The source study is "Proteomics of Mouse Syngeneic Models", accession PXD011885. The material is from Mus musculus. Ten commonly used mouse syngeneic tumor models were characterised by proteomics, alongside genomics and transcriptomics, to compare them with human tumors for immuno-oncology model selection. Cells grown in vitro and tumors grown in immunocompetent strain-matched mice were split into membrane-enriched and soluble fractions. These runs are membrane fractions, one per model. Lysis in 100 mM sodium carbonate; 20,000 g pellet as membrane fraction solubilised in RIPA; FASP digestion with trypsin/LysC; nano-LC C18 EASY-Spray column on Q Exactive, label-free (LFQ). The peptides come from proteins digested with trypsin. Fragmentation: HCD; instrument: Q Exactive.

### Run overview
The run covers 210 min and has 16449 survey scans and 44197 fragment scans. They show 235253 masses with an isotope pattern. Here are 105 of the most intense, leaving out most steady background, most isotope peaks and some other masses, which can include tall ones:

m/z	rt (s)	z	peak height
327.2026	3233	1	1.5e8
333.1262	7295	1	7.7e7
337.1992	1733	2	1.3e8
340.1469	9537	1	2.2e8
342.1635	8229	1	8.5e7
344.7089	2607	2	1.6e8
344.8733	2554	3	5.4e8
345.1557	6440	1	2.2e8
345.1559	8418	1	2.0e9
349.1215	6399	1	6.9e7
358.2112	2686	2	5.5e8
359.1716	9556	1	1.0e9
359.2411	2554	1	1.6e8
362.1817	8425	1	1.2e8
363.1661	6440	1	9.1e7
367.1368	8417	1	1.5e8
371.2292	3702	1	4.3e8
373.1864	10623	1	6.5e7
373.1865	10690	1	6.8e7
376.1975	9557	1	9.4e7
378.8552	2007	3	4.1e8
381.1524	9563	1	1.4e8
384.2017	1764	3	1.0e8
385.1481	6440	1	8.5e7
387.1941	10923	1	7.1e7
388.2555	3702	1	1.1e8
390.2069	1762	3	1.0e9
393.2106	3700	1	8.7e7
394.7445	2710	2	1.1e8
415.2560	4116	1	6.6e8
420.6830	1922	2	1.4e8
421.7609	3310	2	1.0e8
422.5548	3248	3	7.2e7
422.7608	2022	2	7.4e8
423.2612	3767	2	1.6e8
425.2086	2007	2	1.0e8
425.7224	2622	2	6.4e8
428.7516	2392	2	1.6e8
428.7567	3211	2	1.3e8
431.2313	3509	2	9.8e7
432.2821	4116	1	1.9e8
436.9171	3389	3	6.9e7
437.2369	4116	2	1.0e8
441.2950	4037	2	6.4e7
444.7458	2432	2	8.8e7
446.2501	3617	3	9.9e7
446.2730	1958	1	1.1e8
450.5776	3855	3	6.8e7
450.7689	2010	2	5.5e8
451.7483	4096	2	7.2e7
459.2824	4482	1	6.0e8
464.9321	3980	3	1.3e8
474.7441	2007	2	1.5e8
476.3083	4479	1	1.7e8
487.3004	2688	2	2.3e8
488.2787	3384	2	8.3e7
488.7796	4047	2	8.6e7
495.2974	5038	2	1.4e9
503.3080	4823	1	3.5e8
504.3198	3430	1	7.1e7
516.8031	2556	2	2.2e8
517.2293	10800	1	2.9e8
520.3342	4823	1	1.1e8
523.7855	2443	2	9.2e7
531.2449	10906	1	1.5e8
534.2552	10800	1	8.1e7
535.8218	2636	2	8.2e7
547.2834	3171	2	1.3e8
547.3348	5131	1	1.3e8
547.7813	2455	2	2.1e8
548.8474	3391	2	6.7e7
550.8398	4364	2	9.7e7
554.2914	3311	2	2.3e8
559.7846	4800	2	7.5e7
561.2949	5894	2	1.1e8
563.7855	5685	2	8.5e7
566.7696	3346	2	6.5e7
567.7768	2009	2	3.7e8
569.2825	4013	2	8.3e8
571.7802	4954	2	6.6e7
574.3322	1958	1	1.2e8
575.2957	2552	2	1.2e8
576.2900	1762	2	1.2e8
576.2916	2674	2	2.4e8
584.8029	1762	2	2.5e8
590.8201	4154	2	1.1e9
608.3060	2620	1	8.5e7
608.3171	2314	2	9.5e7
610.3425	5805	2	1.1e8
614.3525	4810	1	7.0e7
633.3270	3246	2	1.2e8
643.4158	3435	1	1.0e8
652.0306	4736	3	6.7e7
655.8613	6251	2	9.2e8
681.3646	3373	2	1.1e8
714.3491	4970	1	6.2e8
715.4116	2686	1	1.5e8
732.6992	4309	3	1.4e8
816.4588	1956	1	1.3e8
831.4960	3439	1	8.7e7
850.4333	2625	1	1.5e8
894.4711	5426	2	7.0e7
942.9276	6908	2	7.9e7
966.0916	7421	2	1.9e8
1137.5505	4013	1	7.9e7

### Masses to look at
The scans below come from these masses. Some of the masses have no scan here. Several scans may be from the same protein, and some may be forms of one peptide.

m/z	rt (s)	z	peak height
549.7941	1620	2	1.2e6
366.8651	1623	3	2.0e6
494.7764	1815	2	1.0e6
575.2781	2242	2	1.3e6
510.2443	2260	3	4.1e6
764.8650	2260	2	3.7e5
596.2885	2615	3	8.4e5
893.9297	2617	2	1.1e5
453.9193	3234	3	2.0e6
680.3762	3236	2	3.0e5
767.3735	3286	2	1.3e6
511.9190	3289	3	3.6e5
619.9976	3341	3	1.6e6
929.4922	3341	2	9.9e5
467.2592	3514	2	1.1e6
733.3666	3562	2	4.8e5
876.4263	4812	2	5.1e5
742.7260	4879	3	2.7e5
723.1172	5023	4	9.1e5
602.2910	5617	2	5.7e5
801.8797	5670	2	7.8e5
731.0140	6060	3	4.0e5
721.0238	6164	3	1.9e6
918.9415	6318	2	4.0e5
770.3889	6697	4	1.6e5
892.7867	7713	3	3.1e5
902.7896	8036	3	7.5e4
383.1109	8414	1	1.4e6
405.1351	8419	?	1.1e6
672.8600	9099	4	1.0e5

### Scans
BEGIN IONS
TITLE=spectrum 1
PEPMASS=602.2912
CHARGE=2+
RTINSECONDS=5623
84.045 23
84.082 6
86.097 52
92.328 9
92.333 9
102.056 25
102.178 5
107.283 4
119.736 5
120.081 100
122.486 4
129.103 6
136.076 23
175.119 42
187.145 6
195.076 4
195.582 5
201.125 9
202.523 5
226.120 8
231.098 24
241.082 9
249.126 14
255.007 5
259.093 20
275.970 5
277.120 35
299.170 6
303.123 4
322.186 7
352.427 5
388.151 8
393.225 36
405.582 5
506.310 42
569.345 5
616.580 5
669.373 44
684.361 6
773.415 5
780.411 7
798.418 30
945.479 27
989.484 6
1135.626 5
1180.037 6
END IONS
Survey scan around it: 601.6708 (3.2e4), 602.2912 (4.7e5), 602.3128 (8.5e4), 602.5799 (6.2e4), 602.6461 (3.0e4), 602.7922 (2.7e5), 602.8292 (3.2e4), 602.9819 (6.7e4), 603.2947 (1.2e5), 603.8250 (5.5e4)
Matched peaks:
- y1, 175.119
- y2, 322.186
- y3, 393.225
- y4, 506.310
- y5, 669.373
- y6, 798.418
- y7, 945.479
- b2, 259.093
- y6-H2O, 780.411
- b2-H2O, 241.082
- b3-H2O, 388.151
- a1, 102.056
- a2, 231.098
- internal EF-CO, 249.126
- internal EF, 277.120
- immonium E-H2O, 84.045
- immonium L/I, 86.097
- immonium F, 120.081
- immonium Y, 136.076
Hits:
- EEFEYIAFR (99%)

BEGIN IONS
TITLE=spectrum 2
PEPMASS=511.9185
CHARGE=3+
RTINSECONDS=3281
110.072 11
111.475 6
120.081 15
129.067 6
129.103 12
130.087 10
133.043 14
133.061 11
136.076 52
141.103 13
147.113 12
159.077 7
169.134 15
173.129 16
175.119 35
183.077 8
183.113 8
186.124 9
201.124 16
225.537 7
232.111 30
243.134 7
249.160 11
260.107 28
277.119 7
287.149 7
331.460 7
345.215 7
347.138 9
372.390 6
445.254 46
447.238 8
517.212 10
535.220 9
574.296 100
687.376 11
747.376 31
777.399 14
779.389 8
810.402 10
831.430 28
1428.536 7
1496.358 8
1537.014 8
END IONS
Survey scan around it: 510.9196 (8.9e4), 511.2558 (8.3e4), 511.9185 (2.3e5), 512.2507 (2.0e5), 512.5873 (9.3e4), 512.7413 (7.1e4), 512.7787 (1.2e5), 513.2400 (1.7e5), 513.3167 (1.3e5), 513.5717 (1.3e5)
Matched peaks:
- y1, 175.119
- y4, 445.254
- y5, 574.296
- y6, 687.376
- y8, 831.430
- b2, 260.107
- b3, 347.138
- b5, 535.220
- b5-H2O, 517.212
- a1, 133.043
- a2, 232.111
- internal AG, 129.067
- internal SI-CO, 173.129
- internal SI-H2O, 183.113
- internal SI, 201.124
- internal IE, 243.134
Hits:
- C(cam)VSSTPAGSIEAQAR (99%)

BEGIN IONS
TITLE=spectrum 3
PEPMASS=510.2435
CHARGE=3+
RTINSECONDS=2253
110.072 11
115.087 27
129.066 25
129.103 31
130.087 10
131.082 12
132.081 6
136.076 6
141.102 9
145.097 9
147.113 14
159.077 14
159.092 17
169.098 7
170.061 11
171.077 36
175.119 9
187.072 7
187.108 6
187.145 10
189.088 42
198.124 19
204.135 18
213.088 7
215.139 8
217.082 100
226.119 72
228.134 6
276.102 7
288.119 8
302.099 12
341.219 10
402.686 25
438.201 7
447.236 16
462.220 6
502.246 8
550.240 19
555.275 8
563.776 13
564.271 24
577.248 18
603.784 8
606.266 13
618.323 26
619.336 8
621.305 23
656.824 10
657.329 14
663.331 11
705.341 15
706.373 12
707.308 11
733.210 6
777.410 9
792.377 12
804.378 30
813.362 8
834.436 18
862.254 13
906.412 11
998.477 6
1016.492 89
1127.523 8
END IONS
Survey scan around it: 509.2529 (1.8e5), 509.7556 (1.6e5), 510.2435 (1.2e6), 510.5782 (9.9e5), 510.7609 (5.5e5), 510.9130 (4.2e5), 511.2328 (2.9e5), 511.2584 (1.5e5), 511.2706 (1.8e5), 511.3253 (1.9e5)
Matched peaks:
- y1, 147.113
- y2, 204.135
- y4, 462.220
- y5, 577.248
- y6, 705.341
- y9, 1016.492
- y11++, 621.305
- y12++, 656.824
- b2, 217.082
- b3, 288.119
- y1-H2O, 129.103
- y1-NH3, 130.087
- y2-NH3, 187.108
- y9-H2O, 998.477
- y10-NH3, 1127.523
- y10-H2O++, 563.776
- y10-NH3++, 564.271
- a2, 189.088
- internal PQPD, 438.201
- internal PDVKD, 555.275
- y12++ isotope, 657.329
Hits:
- TDAPQPDVKDEEGK (99%)

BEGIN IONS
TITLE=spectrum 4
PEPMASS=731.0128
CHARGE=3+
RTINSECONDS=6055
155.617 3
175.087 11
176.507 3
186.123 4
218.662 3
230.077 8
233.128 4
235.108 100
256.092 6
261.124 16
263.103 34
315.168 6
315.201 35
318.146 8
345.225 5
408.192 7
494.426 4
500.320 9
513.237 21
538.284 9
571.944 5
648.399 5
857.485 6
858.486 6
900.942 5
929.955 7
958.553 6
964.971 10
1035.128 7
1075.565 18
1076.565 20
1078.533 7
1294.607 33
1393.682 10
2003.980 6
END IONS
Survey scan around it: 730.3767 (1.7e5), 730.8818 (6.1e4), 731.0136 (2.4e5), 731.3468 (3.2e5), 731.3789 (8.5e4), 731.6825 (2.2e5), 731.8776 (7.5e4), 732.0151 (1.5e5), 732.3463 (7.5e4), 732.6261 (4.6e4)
Matched peaks:
- y3, 315.201
- y5, 500.320
- y10, 1078.533
- y12, 1294.607
- y13, 1393.682
- y16++, 900.942
- y18++, 964.971
- b2, 263.103
- a2, 235.108
- internal GK, 186.123
- internal DN, 230.077
- internal PY-CO, 233.128
- internal PY, 261.124
- internal GPY, 318.146
- internal PYF, 408.192
Hits:
- DFAGPYFVSEDNMAFGKPAK (90%)

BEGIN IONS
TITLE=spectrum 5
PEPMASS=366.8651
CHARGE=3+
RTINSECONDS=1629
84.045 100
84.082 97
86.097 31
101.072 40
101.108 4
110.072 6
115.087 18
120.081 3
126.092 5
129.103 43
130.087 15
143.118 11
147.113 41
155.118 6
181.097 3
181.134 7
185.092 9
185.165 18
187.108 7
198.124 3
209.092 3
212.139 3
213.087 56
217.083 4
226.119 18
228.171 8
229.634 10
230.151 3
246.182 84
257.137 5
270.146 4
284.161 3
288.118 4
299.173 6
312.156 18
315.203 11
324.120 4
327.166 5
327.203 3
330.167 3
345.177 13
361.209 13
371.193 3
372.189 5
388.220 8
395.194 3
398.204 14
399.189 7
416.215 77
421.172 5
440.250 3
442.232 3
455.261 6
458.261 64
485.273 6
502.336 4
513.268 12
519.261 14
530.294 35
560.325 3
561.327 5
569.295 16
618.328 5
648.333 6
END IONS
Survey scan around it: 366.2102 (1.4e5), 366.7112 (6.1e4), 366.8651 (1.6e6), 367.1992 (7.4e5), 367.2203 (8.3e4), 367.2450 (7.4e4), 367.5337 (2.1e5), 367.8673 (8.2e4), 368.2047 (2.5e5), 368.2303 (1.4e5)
Matched peaks:
- y1, 147.113
- y2, 246.182
- y3, 361.209
- y4, 458.261
- y4++, 229.634
- b2, 230.151
- b3, 345.177
- b4, 416.215
- b5, 513.268
- b5++, 257.137
- y1-H2O, 129.103
- y1-NH3, 130.087
- y2-H2O, 228.171
- y4-H2O, 440.250
- y5-NH3, 569.295
- b2-H2O, 212.139
- b3-H2O, 327.166
- b4-H2O, 398.204
- b4-NH3, 399.189
- a1, 101.108
- a4, 388.220
- a5, 485.273
- internal TDA, 288.118
- internal PDV, 312.156
- immonium Q-NH3, 84.045
- immonium K-NH3, 84.082
- immonium Q, 101.072
Hits:
- KTDAPQPDVK (99%)

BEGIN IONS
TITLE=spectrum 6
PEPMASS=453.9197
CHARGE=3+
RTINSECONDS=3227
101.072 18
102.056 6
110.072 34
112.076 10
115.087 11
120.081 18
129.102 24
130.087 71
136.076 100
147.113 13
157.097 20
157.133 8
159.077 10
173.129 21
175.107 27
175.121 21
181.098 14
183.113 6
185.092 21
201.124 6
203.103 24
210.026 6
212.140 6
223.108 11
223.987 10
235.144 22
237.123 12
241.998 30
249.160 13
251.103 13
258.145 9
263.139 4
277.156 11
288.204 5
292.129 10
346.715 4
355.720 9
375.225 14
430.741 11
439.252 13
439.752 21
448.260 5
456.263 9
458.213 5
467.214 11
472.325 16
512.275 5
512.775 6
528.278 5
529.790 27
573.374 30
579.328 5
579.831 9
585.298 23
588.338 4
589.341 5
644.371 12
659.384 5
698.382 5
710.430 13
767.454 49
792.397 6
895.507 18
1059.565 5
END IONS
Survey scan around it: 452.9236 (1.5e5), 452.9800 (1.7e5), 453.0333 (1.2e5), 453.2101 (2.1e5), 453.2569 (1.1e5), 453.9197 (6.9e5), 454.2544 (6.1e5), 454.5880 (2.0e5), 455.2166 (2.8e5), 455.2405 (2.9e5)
Matched peaks:
- y1, 175.121
- y2, 288.204
- y4, 472.325
- y5, 573.374
- y6, 710.430
- y6++, 355.720
- y7, 767.454
- y8, 895.507
- y8++, 448.260
- y9++, 529.790
- y10++, 579.328
- b2, 203.103
- y6-H2O++, 346.715
- y7-H2O++, 375.225
- y8-H2O++, 439.252
- y8-NH3++, 439.752
- b2-H2O, 185.092
- a2, 175.107
- internal TV-CO, 173.129
- internal TV-H2O, 183.113
- internal TV, 201.124
- internal VY-CO, 235.144
- internal VY, 263.139
- internal YQ, 292.129
- immonium Q, 101.072
- immonium H, 110.072
- immonium Y, 136.076
Hits:
- TTVYQGHTALLR (99%)

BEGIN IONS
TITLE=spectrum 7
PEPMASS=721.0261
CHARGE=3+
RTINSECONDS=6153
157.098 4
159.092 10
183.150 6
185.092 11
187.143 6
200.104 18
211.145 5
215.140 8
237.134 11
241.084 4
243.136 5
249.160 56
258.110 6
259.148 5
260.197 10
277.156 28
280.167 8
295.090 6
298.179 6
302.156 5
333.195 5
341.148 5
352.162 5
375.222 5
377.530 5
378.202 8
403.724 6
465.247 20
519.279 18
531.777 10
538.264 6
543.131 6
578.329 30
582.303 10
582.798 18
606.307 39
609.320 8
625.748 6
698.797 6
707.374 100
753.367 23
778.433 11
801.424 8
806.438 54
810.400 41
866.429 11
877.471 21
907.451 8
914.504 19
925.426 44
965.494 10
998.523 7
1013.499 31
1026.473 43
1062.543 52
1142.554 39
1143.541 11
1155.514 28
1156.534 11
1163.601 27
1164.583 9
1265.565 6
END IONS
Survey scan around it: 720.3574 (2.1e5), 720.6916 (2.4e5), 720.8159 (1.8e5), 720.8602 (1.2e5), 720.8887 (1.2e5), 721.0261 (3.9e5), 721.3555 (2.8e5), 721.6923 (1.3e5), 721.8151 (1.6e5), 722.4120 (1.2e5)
Matched peaks: none
Hits: none found
Several fragments fit a peptide of similar m/z: YITPDQLADLYK, charge 2, m/z 720.38; its peaks: b2 277.156, b3 378.202, y5 609.320, y8 965.494, y9 1062.543, y10 1163.601

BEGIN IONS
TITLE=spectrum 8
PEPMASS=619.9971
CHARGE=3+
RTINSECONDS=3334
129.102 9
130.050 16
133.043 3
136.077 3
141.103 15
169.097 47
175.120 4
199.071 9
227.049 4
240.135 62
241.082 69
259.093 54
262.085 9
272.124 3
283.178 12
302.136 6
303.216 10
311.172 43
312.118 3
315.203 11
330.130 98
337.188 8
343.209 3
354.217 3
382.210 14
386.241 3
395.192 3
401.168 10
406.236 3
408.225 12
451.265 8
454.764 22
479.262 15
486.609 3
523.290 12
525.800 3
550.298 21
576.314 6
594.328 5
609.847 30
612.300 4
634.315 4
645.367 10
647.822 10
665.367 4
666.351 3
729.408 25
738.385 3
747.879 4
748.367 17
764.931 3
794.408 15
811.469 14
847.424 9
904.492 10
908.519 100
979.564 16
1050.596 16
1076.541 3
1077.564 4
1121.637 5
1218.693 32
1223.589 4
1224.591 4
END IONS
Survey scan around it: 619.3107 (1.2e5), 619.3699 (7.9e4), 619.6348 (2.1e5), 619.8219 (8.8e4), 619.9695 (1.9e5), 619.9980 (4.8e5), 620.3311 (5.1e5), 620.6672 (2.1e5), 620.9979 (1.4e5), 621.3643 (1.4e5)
Matched peaks:
- y3, 315.203
- y4, 386.241
- y8, 811.469
- y8++, 406.236
- y9, 908.519
- y9++, 454.764
- y10, 979.564
- y11, 1050.596
- y11++, 525.800
- y12, 1121.637
- y13, 1218.693
- y13++, 609.847
- y14++, 645.367
- y16++, 729.408
- y17++, 764.931
- b1, 130.050
- b2, 259.093
- b3, 330.130
- b4, 401.168
- y1-H2O, 129.102
- b2-H2O, 241.082
- b3-H2O, 312.118
- a3, 302.136
- internal AP-CO, 141.103
- internal AP, 169.097
- internal AAP, 240.135
- internal EAA, 272.124
- internal AAPA, 311.172
- internal PAAP, 337.188
- internal PPAE, 395.192
- internal PAAPA, 408.225
- internal PAAPAA, 479.262
- internal PPAEK, 523.290
- internal PPAEKA, 594.328
Hits:
- (ac)-SEAAPAAPAAAPPAEKAPAK (99%)

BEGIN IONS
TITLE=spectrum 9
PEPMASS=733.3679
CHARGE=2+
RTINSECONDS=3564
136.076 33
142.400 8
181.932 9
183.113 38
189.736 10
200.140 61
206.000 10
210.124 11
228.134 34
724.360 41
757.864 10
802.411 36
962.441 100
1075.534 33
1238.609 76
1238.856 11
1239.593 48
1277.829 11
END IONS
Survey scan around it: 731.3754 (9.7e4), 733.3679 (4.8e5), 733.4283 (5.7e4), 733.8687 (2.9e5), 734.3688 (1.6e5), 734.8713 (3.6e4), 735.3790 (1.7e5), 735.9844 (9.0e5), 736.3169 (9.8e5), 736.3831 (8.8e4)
Matched peaks:
- y7, 802.411
- y8, 962.441
- y9, 1075.534
- y10, 1238.609
- b2, 228.134
- b2-H2O, 210.124
- a2, 200.140
- precursor-H2O++, 724.360
- immonium Y, 136.076
Hits:
- QVYIC(cam)SNNIQAR (90%)

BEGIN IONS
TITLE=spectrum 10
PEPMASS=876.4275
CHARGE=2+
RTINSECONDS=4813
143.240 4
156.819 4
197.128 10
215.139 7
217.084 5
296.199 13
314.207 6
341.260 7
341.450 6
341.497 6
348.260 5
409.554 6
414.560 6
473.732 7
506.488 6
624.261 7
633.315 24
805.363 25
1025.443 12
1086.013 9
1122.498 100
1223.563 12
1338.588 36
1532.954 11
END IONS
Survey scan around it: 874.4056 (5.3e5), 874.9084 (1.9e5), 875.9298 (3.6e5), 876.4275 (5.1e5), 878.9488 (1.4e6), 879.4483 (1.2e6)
Matched peaks:
- y5, 633.315
- y7, 805.363
- y9, 1025.443
- y10, 1122.498
- y12, 1338.588
- b2, 215.139
- b3, 314.207
- b2-H2O, 197.128
- b3-H2O, 296.199
- internal DT, 217.084
Hits:
- LTVVDTPGYGDAINC(cam)R at M+1 (90%)

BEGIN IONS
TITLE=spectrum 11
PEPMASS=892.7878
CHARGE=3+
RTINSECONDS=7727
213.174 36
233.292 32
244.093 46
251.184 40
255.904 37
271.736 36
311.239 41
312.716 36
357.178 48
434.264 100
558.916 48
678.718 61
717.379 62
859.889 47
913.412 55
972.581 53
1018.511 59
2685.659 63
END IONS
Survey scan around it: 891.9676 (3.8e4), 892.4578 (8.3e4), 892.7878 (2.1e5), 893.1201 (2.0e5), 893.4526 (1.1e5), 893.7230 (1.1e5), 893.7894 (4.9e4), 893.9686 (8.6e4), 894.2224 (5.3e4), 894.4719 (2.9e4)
Matched peaks: none
Hits: no confident match

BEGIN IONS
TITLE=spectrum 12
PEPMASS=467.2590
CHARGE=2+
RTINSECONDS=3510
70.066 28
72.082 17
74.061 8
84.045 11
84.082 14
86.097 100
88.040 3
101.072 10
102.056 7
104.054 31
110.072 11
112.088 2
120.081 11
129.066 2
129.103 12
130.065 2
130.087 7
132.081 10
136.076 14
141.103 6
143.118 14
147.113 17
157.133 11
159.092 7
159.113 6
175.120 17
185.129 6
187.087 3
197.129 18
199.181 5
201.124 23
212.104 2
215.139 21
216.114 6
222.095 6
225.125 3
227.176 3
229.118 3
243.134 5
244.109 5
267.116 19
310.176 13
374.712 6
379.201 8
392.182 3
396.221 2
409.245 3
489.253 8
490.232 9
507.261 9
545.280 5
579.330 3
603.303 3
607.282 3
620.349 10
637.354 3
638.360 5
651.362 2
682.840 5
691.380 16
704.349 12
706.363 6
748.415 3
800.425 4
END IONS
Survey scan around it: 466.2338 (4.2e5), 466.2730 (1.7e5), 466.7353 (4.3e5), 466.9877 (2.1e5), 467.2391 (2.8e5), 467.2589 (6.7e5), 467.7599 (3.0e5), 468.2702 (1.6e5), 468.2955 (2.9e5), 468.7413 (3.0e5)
Matched peaks:
- y1, 147.113
- y3, 379.201
- y4, 507.261
- y5, 620.349
- y6, 691.380
- b2, 243.134
- y1-H2O, 129.103
- y1-NH3, 130.087
- y4-H2O, 489.253
- y4-NH3, 490.232
- b2-H2O, 225.125
- b4-H2O, 409.245
- a1, 102.056
- a2, 215.139
- immonium T, 74.061
- immonium E-H2O, 84.045
- immonium K-NH3, 84.082
- immonium L/I, 86.097
- immonium Q, 101.072
- immonium M, 104.054
Hits:
- ELALQTMK (99%)

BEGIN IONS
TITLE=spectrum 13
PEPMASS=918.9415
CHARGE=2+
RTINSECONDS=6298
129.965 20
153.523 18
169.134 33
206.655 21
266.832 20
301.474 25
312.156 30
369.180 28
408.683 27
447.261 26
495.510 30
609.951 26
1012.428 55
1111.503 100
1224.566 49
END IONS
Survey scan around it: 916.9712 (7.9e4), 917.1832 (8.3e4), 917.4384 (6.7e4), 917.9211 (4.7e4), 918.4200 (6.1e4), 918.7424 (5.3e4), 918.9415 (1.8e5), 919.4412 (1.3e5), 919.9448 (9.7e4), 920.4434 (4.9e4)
Matched peaks:
- y10, 1012.428
- y11, 1111.503
- y12, 1224.566
- internal PVD, 312.156
- internal GPVD, 369.180
Hits:
- LGPVDMLVNC(cam)AGTSMSGK (60%)

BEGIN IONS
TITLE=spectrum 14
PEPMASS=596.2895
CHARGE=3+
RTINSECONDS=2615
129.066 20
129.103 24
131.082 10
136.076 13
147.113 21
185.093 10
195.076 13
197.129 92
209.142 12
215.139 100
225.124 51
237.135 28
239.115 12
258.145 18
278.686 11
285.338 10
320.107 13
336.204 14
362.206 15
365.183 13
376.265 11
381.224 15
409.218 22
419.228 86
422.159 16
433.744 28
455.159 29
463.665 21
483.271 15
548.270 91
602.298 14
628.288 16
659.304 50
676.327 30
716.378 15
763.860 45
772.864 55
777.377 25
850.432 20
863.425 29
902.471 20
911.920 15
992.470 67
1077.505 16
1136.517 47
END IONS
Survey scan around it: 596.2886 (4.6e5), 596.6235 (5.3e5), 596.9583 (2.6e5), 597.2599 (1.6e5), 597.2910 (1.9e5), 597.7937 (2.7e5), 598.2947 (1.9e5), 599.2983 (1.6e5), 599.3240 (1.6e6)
Matched peaks:
- y1, 147.113
- y3, 362.206
- y4, 419.228
- y5, 548.270
- y6, 676.327
- y7, 777.377
- y10, 1136.517
- y14++, 772.864
- y1-H2O, 129.103
- y2-NH3, 258.145
- y6-NH3, 659.304
- y11-H2O++, 628.288
- y14-H2O++, 763.860
- b2-H2O, 225.124
- b8-H2O, 863.425
- b9-H2O, 992.470
- a2, 215.139
- internal HT, 239.115
- internal GTLH, 409.218
Hits:
- ELGTLHTEETQEGSQK (99%)

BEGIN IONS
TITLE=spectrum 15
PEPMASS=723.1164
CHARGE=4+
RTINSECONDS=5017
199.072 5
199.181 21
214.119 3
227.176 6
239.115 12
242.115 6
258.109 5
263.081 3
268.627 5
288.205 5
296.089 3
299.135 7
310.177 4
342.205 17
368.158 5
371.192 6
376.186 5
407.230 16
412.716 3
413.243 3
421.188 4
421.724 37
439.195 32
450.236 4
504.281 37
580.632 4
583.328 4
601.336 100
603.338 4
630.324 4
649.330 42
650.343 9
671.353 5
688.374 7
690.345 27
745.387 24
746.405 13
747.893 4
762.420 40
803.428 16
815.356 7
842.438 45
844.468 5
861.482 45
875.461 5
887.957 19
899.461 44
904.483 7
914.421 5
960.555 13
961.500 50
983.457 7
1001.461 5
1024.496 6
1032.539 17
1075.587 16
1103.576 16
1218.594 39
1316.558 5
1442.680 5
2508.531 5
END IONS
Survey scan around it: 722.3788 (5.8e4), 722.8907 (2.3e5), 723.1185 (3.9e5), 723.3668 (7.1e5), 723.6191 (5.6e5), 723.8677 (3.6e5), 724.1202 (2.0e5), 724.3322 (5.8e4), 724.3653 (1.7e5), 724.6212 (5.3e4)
Matched peaks:
- y2, 310.177
- y3, 407.230
- y4, 504.281
- y5, 601.336
- y6, 688.374
- y7, 745.387
- y8, 842.438
- y8++, 421.724
- y9, 899.461
- y9++, 450.236
- b2, 239.115
- b3, 368.158
- b4, 439.195
- b5++, 268.627
- b6, 649.330
- b7, 762.420
- b8, 861.482
- b9, 960.555
- b10, 1075.587
- b16++, 887.957
- b19++, 1024.496
- y8-H2O++, 412.716
- b4-H2O, 421.188
- internal PGS, 242.115
- internal GPGS, 299.135
Hits:
- HTEAPLLVVDKPVMEDSEGPGSPPPYK (99%)
Likely co-fragmented peptide: LIDAAGTLGTDELR, charge 2, m/z 722.89; its peaks: b2 227.176, y2 288.205, b3 342.205, b4 413.243, y6 690.345, y7 803.428, y9 961.500, y10 1032.539, y11 1103.576, y12 1218.594

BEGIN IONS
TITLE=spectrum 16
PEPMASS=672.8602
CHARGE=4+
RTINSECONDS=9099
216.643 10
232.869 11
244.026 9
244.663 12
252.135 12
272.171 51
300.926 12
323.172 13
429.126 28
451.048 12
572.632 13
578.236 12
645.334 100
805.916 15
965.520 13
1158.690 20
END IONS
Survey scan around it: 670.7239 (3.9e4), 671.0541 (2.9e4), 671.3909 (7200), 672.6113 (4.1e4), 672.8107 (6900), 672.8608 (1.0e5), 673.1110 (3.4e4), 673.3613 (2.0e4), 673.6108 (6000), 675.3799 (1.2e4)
Matched peaks:
- y2, 272.171
- y5, 645.334
- y5++, 323.172
- b3, 252.135
- b18++, 965.520
Hits:
- GPPIVLEATLHLAEIEDMLPFEPR at M+1 (60%)

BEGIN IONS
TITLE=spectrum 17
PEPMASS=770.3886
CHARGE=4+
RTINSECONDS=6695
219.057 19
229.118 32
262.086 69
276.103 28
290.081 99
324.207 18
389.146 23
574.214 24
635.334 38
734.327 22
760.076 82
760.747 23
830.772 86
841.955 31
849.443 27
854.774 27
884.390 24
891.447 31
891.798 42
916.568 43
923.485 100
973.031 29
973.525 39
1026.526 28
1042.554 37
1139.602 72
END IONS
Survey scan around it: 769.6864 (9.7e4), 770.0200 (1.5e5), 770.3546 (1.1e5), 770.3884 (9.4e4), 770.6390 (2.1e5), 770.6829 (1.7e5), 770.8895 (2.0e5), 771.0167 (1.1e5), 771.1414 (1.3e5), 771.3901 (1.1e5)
Matched peaks:
- y14++, 841.955
- y15++, 923.485
- y16++, 973.031
- y19++, 1139.602
- y19+++, 760.076
- y21+++, 830.772
- b2, 290.081
- b3, 389.146
- a2, 262.086
- internal EV, 229.118
- y16++ isotope, 973.525
Hits:
- C(cam)EVEAPDPVHVYWLLNGVPVQDTERR (90%)

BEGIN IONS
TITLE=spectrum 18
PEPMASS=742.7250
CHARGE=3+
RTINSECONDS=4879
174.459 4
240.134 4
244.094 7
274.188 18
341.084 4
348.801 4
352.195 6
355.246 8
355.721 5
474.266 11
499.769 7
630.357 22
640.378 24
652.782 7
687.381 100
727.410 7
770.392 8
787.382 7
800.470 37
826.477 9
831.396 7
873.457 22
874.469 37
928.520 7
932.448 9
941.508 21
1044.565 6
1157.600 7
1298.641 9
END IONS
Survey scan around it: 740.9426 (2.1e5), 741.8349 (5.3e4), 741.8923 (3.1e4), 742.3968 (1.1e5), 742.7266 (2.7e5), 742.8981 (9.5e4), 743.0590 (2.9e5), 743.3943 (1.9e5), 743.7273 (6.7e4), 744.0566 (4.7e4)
Matched peaks:
- y2, 274.188
- y4, 474.266
- y6, 630.357
- y7, 687.381
- y8, 800.470
- y9, 928.520
- b3, 355.246
- b6, 640.378
- b7, 727.410
- b8, 826.477
- b9, 941.508
- b10++, 499.769
- b14, 1298.641
- b16++, 770.392
- internal DQ, 244.094
Hits:
- RVVLGDSVDGGGADQLGGVAEVR (99%)

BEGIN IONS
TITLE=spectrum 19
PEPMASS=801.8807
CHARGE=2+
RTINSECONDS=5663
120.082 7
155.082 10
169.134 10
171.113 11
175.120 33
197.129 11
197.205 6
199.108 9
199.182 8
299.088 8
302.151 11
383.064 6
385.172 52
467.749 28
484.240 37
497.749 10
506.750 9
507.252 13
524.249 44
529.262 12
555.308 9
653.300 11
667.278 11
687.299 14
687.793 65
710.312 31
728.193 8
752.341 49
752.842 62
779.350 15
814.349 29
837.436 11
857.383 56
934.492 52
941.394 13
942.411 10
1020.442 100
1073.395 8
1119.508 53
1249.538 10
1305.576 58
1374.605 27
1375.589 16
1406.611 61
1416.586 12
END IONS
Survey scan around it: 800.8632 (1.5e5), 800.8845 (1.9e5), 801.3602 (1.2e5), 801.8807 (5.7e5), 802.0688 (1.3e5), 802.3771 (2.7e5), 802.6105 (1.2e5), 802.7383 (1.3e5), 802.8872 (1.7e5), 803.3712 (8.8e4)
Matched peaks:
- y1, 175.120
- y4, 524.249
- y6, 710.312
- y7, 857.383
- y8, 1020.442
- y9, 1119.508
- y11, 1305.576
- y11++, 653.300
- y12, 1406.611
- y13++, 752.341
- b2, 197.129
- b5, 484.240
- a2, 169.134
- internal PT-CO, 171.113
- internal PT, 199.108
- internal PTGE, 385.172
- immonium F, 120.082
- y13++ isotope, 752.842
Hits:
- VPTGEVYFADSFDR (99%)

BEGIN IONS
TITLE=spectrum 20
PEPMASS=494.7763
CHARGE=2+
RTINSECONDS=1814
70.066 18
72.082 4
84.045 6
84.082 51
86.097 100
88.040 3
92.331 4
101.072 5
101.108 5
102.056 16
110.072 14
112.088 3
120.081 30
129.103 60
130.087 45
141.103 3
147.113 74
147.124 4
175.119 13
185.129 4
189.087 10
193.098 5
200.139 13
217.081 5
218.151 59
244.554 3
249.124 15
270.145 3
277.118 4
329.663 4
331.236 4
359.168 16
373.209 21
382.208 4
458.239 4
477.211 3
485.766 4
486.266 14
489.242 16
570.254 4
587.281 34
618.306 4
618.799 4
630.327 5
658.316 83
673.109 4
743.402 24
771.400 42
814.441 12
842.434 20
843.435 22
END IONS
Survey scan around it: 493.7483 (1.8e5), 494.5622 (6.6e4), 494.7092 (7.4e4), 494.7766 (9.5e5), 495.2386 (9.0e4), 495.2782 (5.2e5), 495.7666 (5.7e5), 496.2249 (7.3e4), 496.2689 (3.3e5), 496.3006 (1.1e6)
Matched peaks:
- y1, 147.113
- y2, 218.151
- y3, 331.236
- y7++, 373.209
- b3, 359.168
- b4, 458.239
- b5, 587.281
- b6, 658.316
- b6++, 329.663
- b7, 771.400
- b8, 842.434
- y1-H2O, 129.103
- y1-NH3, 130.087
- y2-H2O, 200.139
- y8-H2O, 814.441
- b5-NH3, 570.254
- a6, 630.327
- a7, 743.402
- precursor-H2O++, 485.766
- precursor-NH3++, 486.266
- internal AI, 185.129
- immonium V, 72.082
- immonium E-H2O, 84.045
- immonium K-NH3, 84.082
- immonium L/I, 86.097
- immonium D, 88.040
- immonium K, 101.108
- immonium E, 102.056
- immonium R-NH3, 112.088
Hits:
- RSDVEAIAK (99%)

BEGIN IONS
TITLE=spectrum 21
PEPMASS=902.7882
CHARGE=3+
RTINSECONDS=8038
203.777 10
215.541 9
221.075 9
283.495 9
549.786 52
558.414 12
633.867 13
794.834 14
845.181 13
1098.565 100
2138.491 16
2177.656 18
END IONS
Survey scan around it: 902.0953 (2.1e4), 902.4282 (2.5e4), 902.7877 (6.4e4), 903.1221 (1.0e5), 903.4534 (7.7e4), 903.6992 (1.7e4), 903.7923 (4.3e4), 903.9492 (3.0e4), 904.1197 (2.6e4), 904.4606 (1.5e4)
Matched peaks: none
Hits: unknown

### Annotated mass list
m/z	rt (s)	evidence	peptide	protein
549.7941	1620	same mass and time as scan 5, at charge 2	KTDAPQPDVK	Canx
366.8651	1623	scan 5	KTDAPQPDVK	Canx
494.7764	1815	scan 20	RSDVEAIAK	Cybc1
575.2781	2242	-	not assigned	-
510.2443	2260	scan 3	TDAPQPDVKDEEGK	Canx
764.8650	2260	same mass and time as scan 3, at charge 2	TDAPQPDVKDEEGK	Canx
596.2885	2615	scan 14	ELGTLHTEETQEGSQK	Uggt1
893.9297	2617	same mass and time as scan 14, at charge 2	ELGTLHTEETQEGSQK	Uggt1
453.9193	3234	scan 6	TTVYQGHTALLR	Ptk7
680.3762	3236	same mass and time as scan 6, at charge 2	TTVYQGHTALLR	Ptk7
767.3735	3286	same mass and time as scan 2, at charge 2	C(cam)VSSTPAGSIEAQAR	Ptk7
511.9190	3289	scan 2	C(cam)VSSTPAGSIEAQAR	Ptk7
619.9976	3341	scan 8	(ac)-SEAAPAAPAAAPPAEKAPAK	H1-2
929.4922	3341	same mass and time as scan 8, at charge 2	(ac)-SEAAPAAPAAAPPAEKAPAK	H1-2
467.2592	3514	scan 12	ELALQTMK	Ddx54
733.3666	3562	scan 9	QVYIC(cam)SNNIQAR	Steap2
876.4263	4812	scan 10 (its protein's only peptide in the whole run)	LTVVDTPGYGDAINC(cam)R at M+1	Septin2 (rests on one peptide)
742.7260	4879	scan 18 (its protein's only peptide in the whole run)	RVVLGDSVDGGGADQLGGVAEVR	Camlg (rests on one peptide)
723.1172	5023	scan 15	HTEAPLLVVDKPVMEDSEGPGSPPPYK	Ptk7
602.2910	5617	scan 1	EEFEYIAFR	Lnpk
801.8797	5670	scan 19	VPTGEVYFADSFDR	Canx
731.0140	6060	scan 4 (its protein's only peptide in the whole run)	DFAGPYFVSEDNMAFGKPAK	Tmem222 (rests on one peptide)
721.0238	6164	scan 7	not assigned	-
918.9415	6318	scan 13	LGPVDMLVNC(cam)AGTSMSGK (uncertain)	Kdsr, if the peptide is right
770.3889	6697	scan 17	C(cam)EVEAPDPVHVYWLLNGVPVQDTERR	Ptk7
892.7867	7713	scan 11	not assigned	-
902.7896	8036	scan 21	not assigned	-
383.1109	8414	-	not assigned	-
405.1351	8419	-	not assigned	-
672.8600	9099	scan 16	GPPIVLEATLHLAEIEDMLPFEPR at M+1 (uncertain)	Ptk7, if the peptide is right

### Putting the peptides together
- Scans 2, 6, 15 and 17: 4 peptides of Inactive tyrosine-protein kinase 7 (Ptk7, Q8BKG3). These scans cover residues 45-70, 473-487, 593-604 and 666-692 of its 1062 residues. Scan 16 may belong here too.
- Scans 3, 5 and 19: 3 peptides of Calnexin (Canx, P35564). These scans cover residues 65-78 and 517-531 of its 591 residues.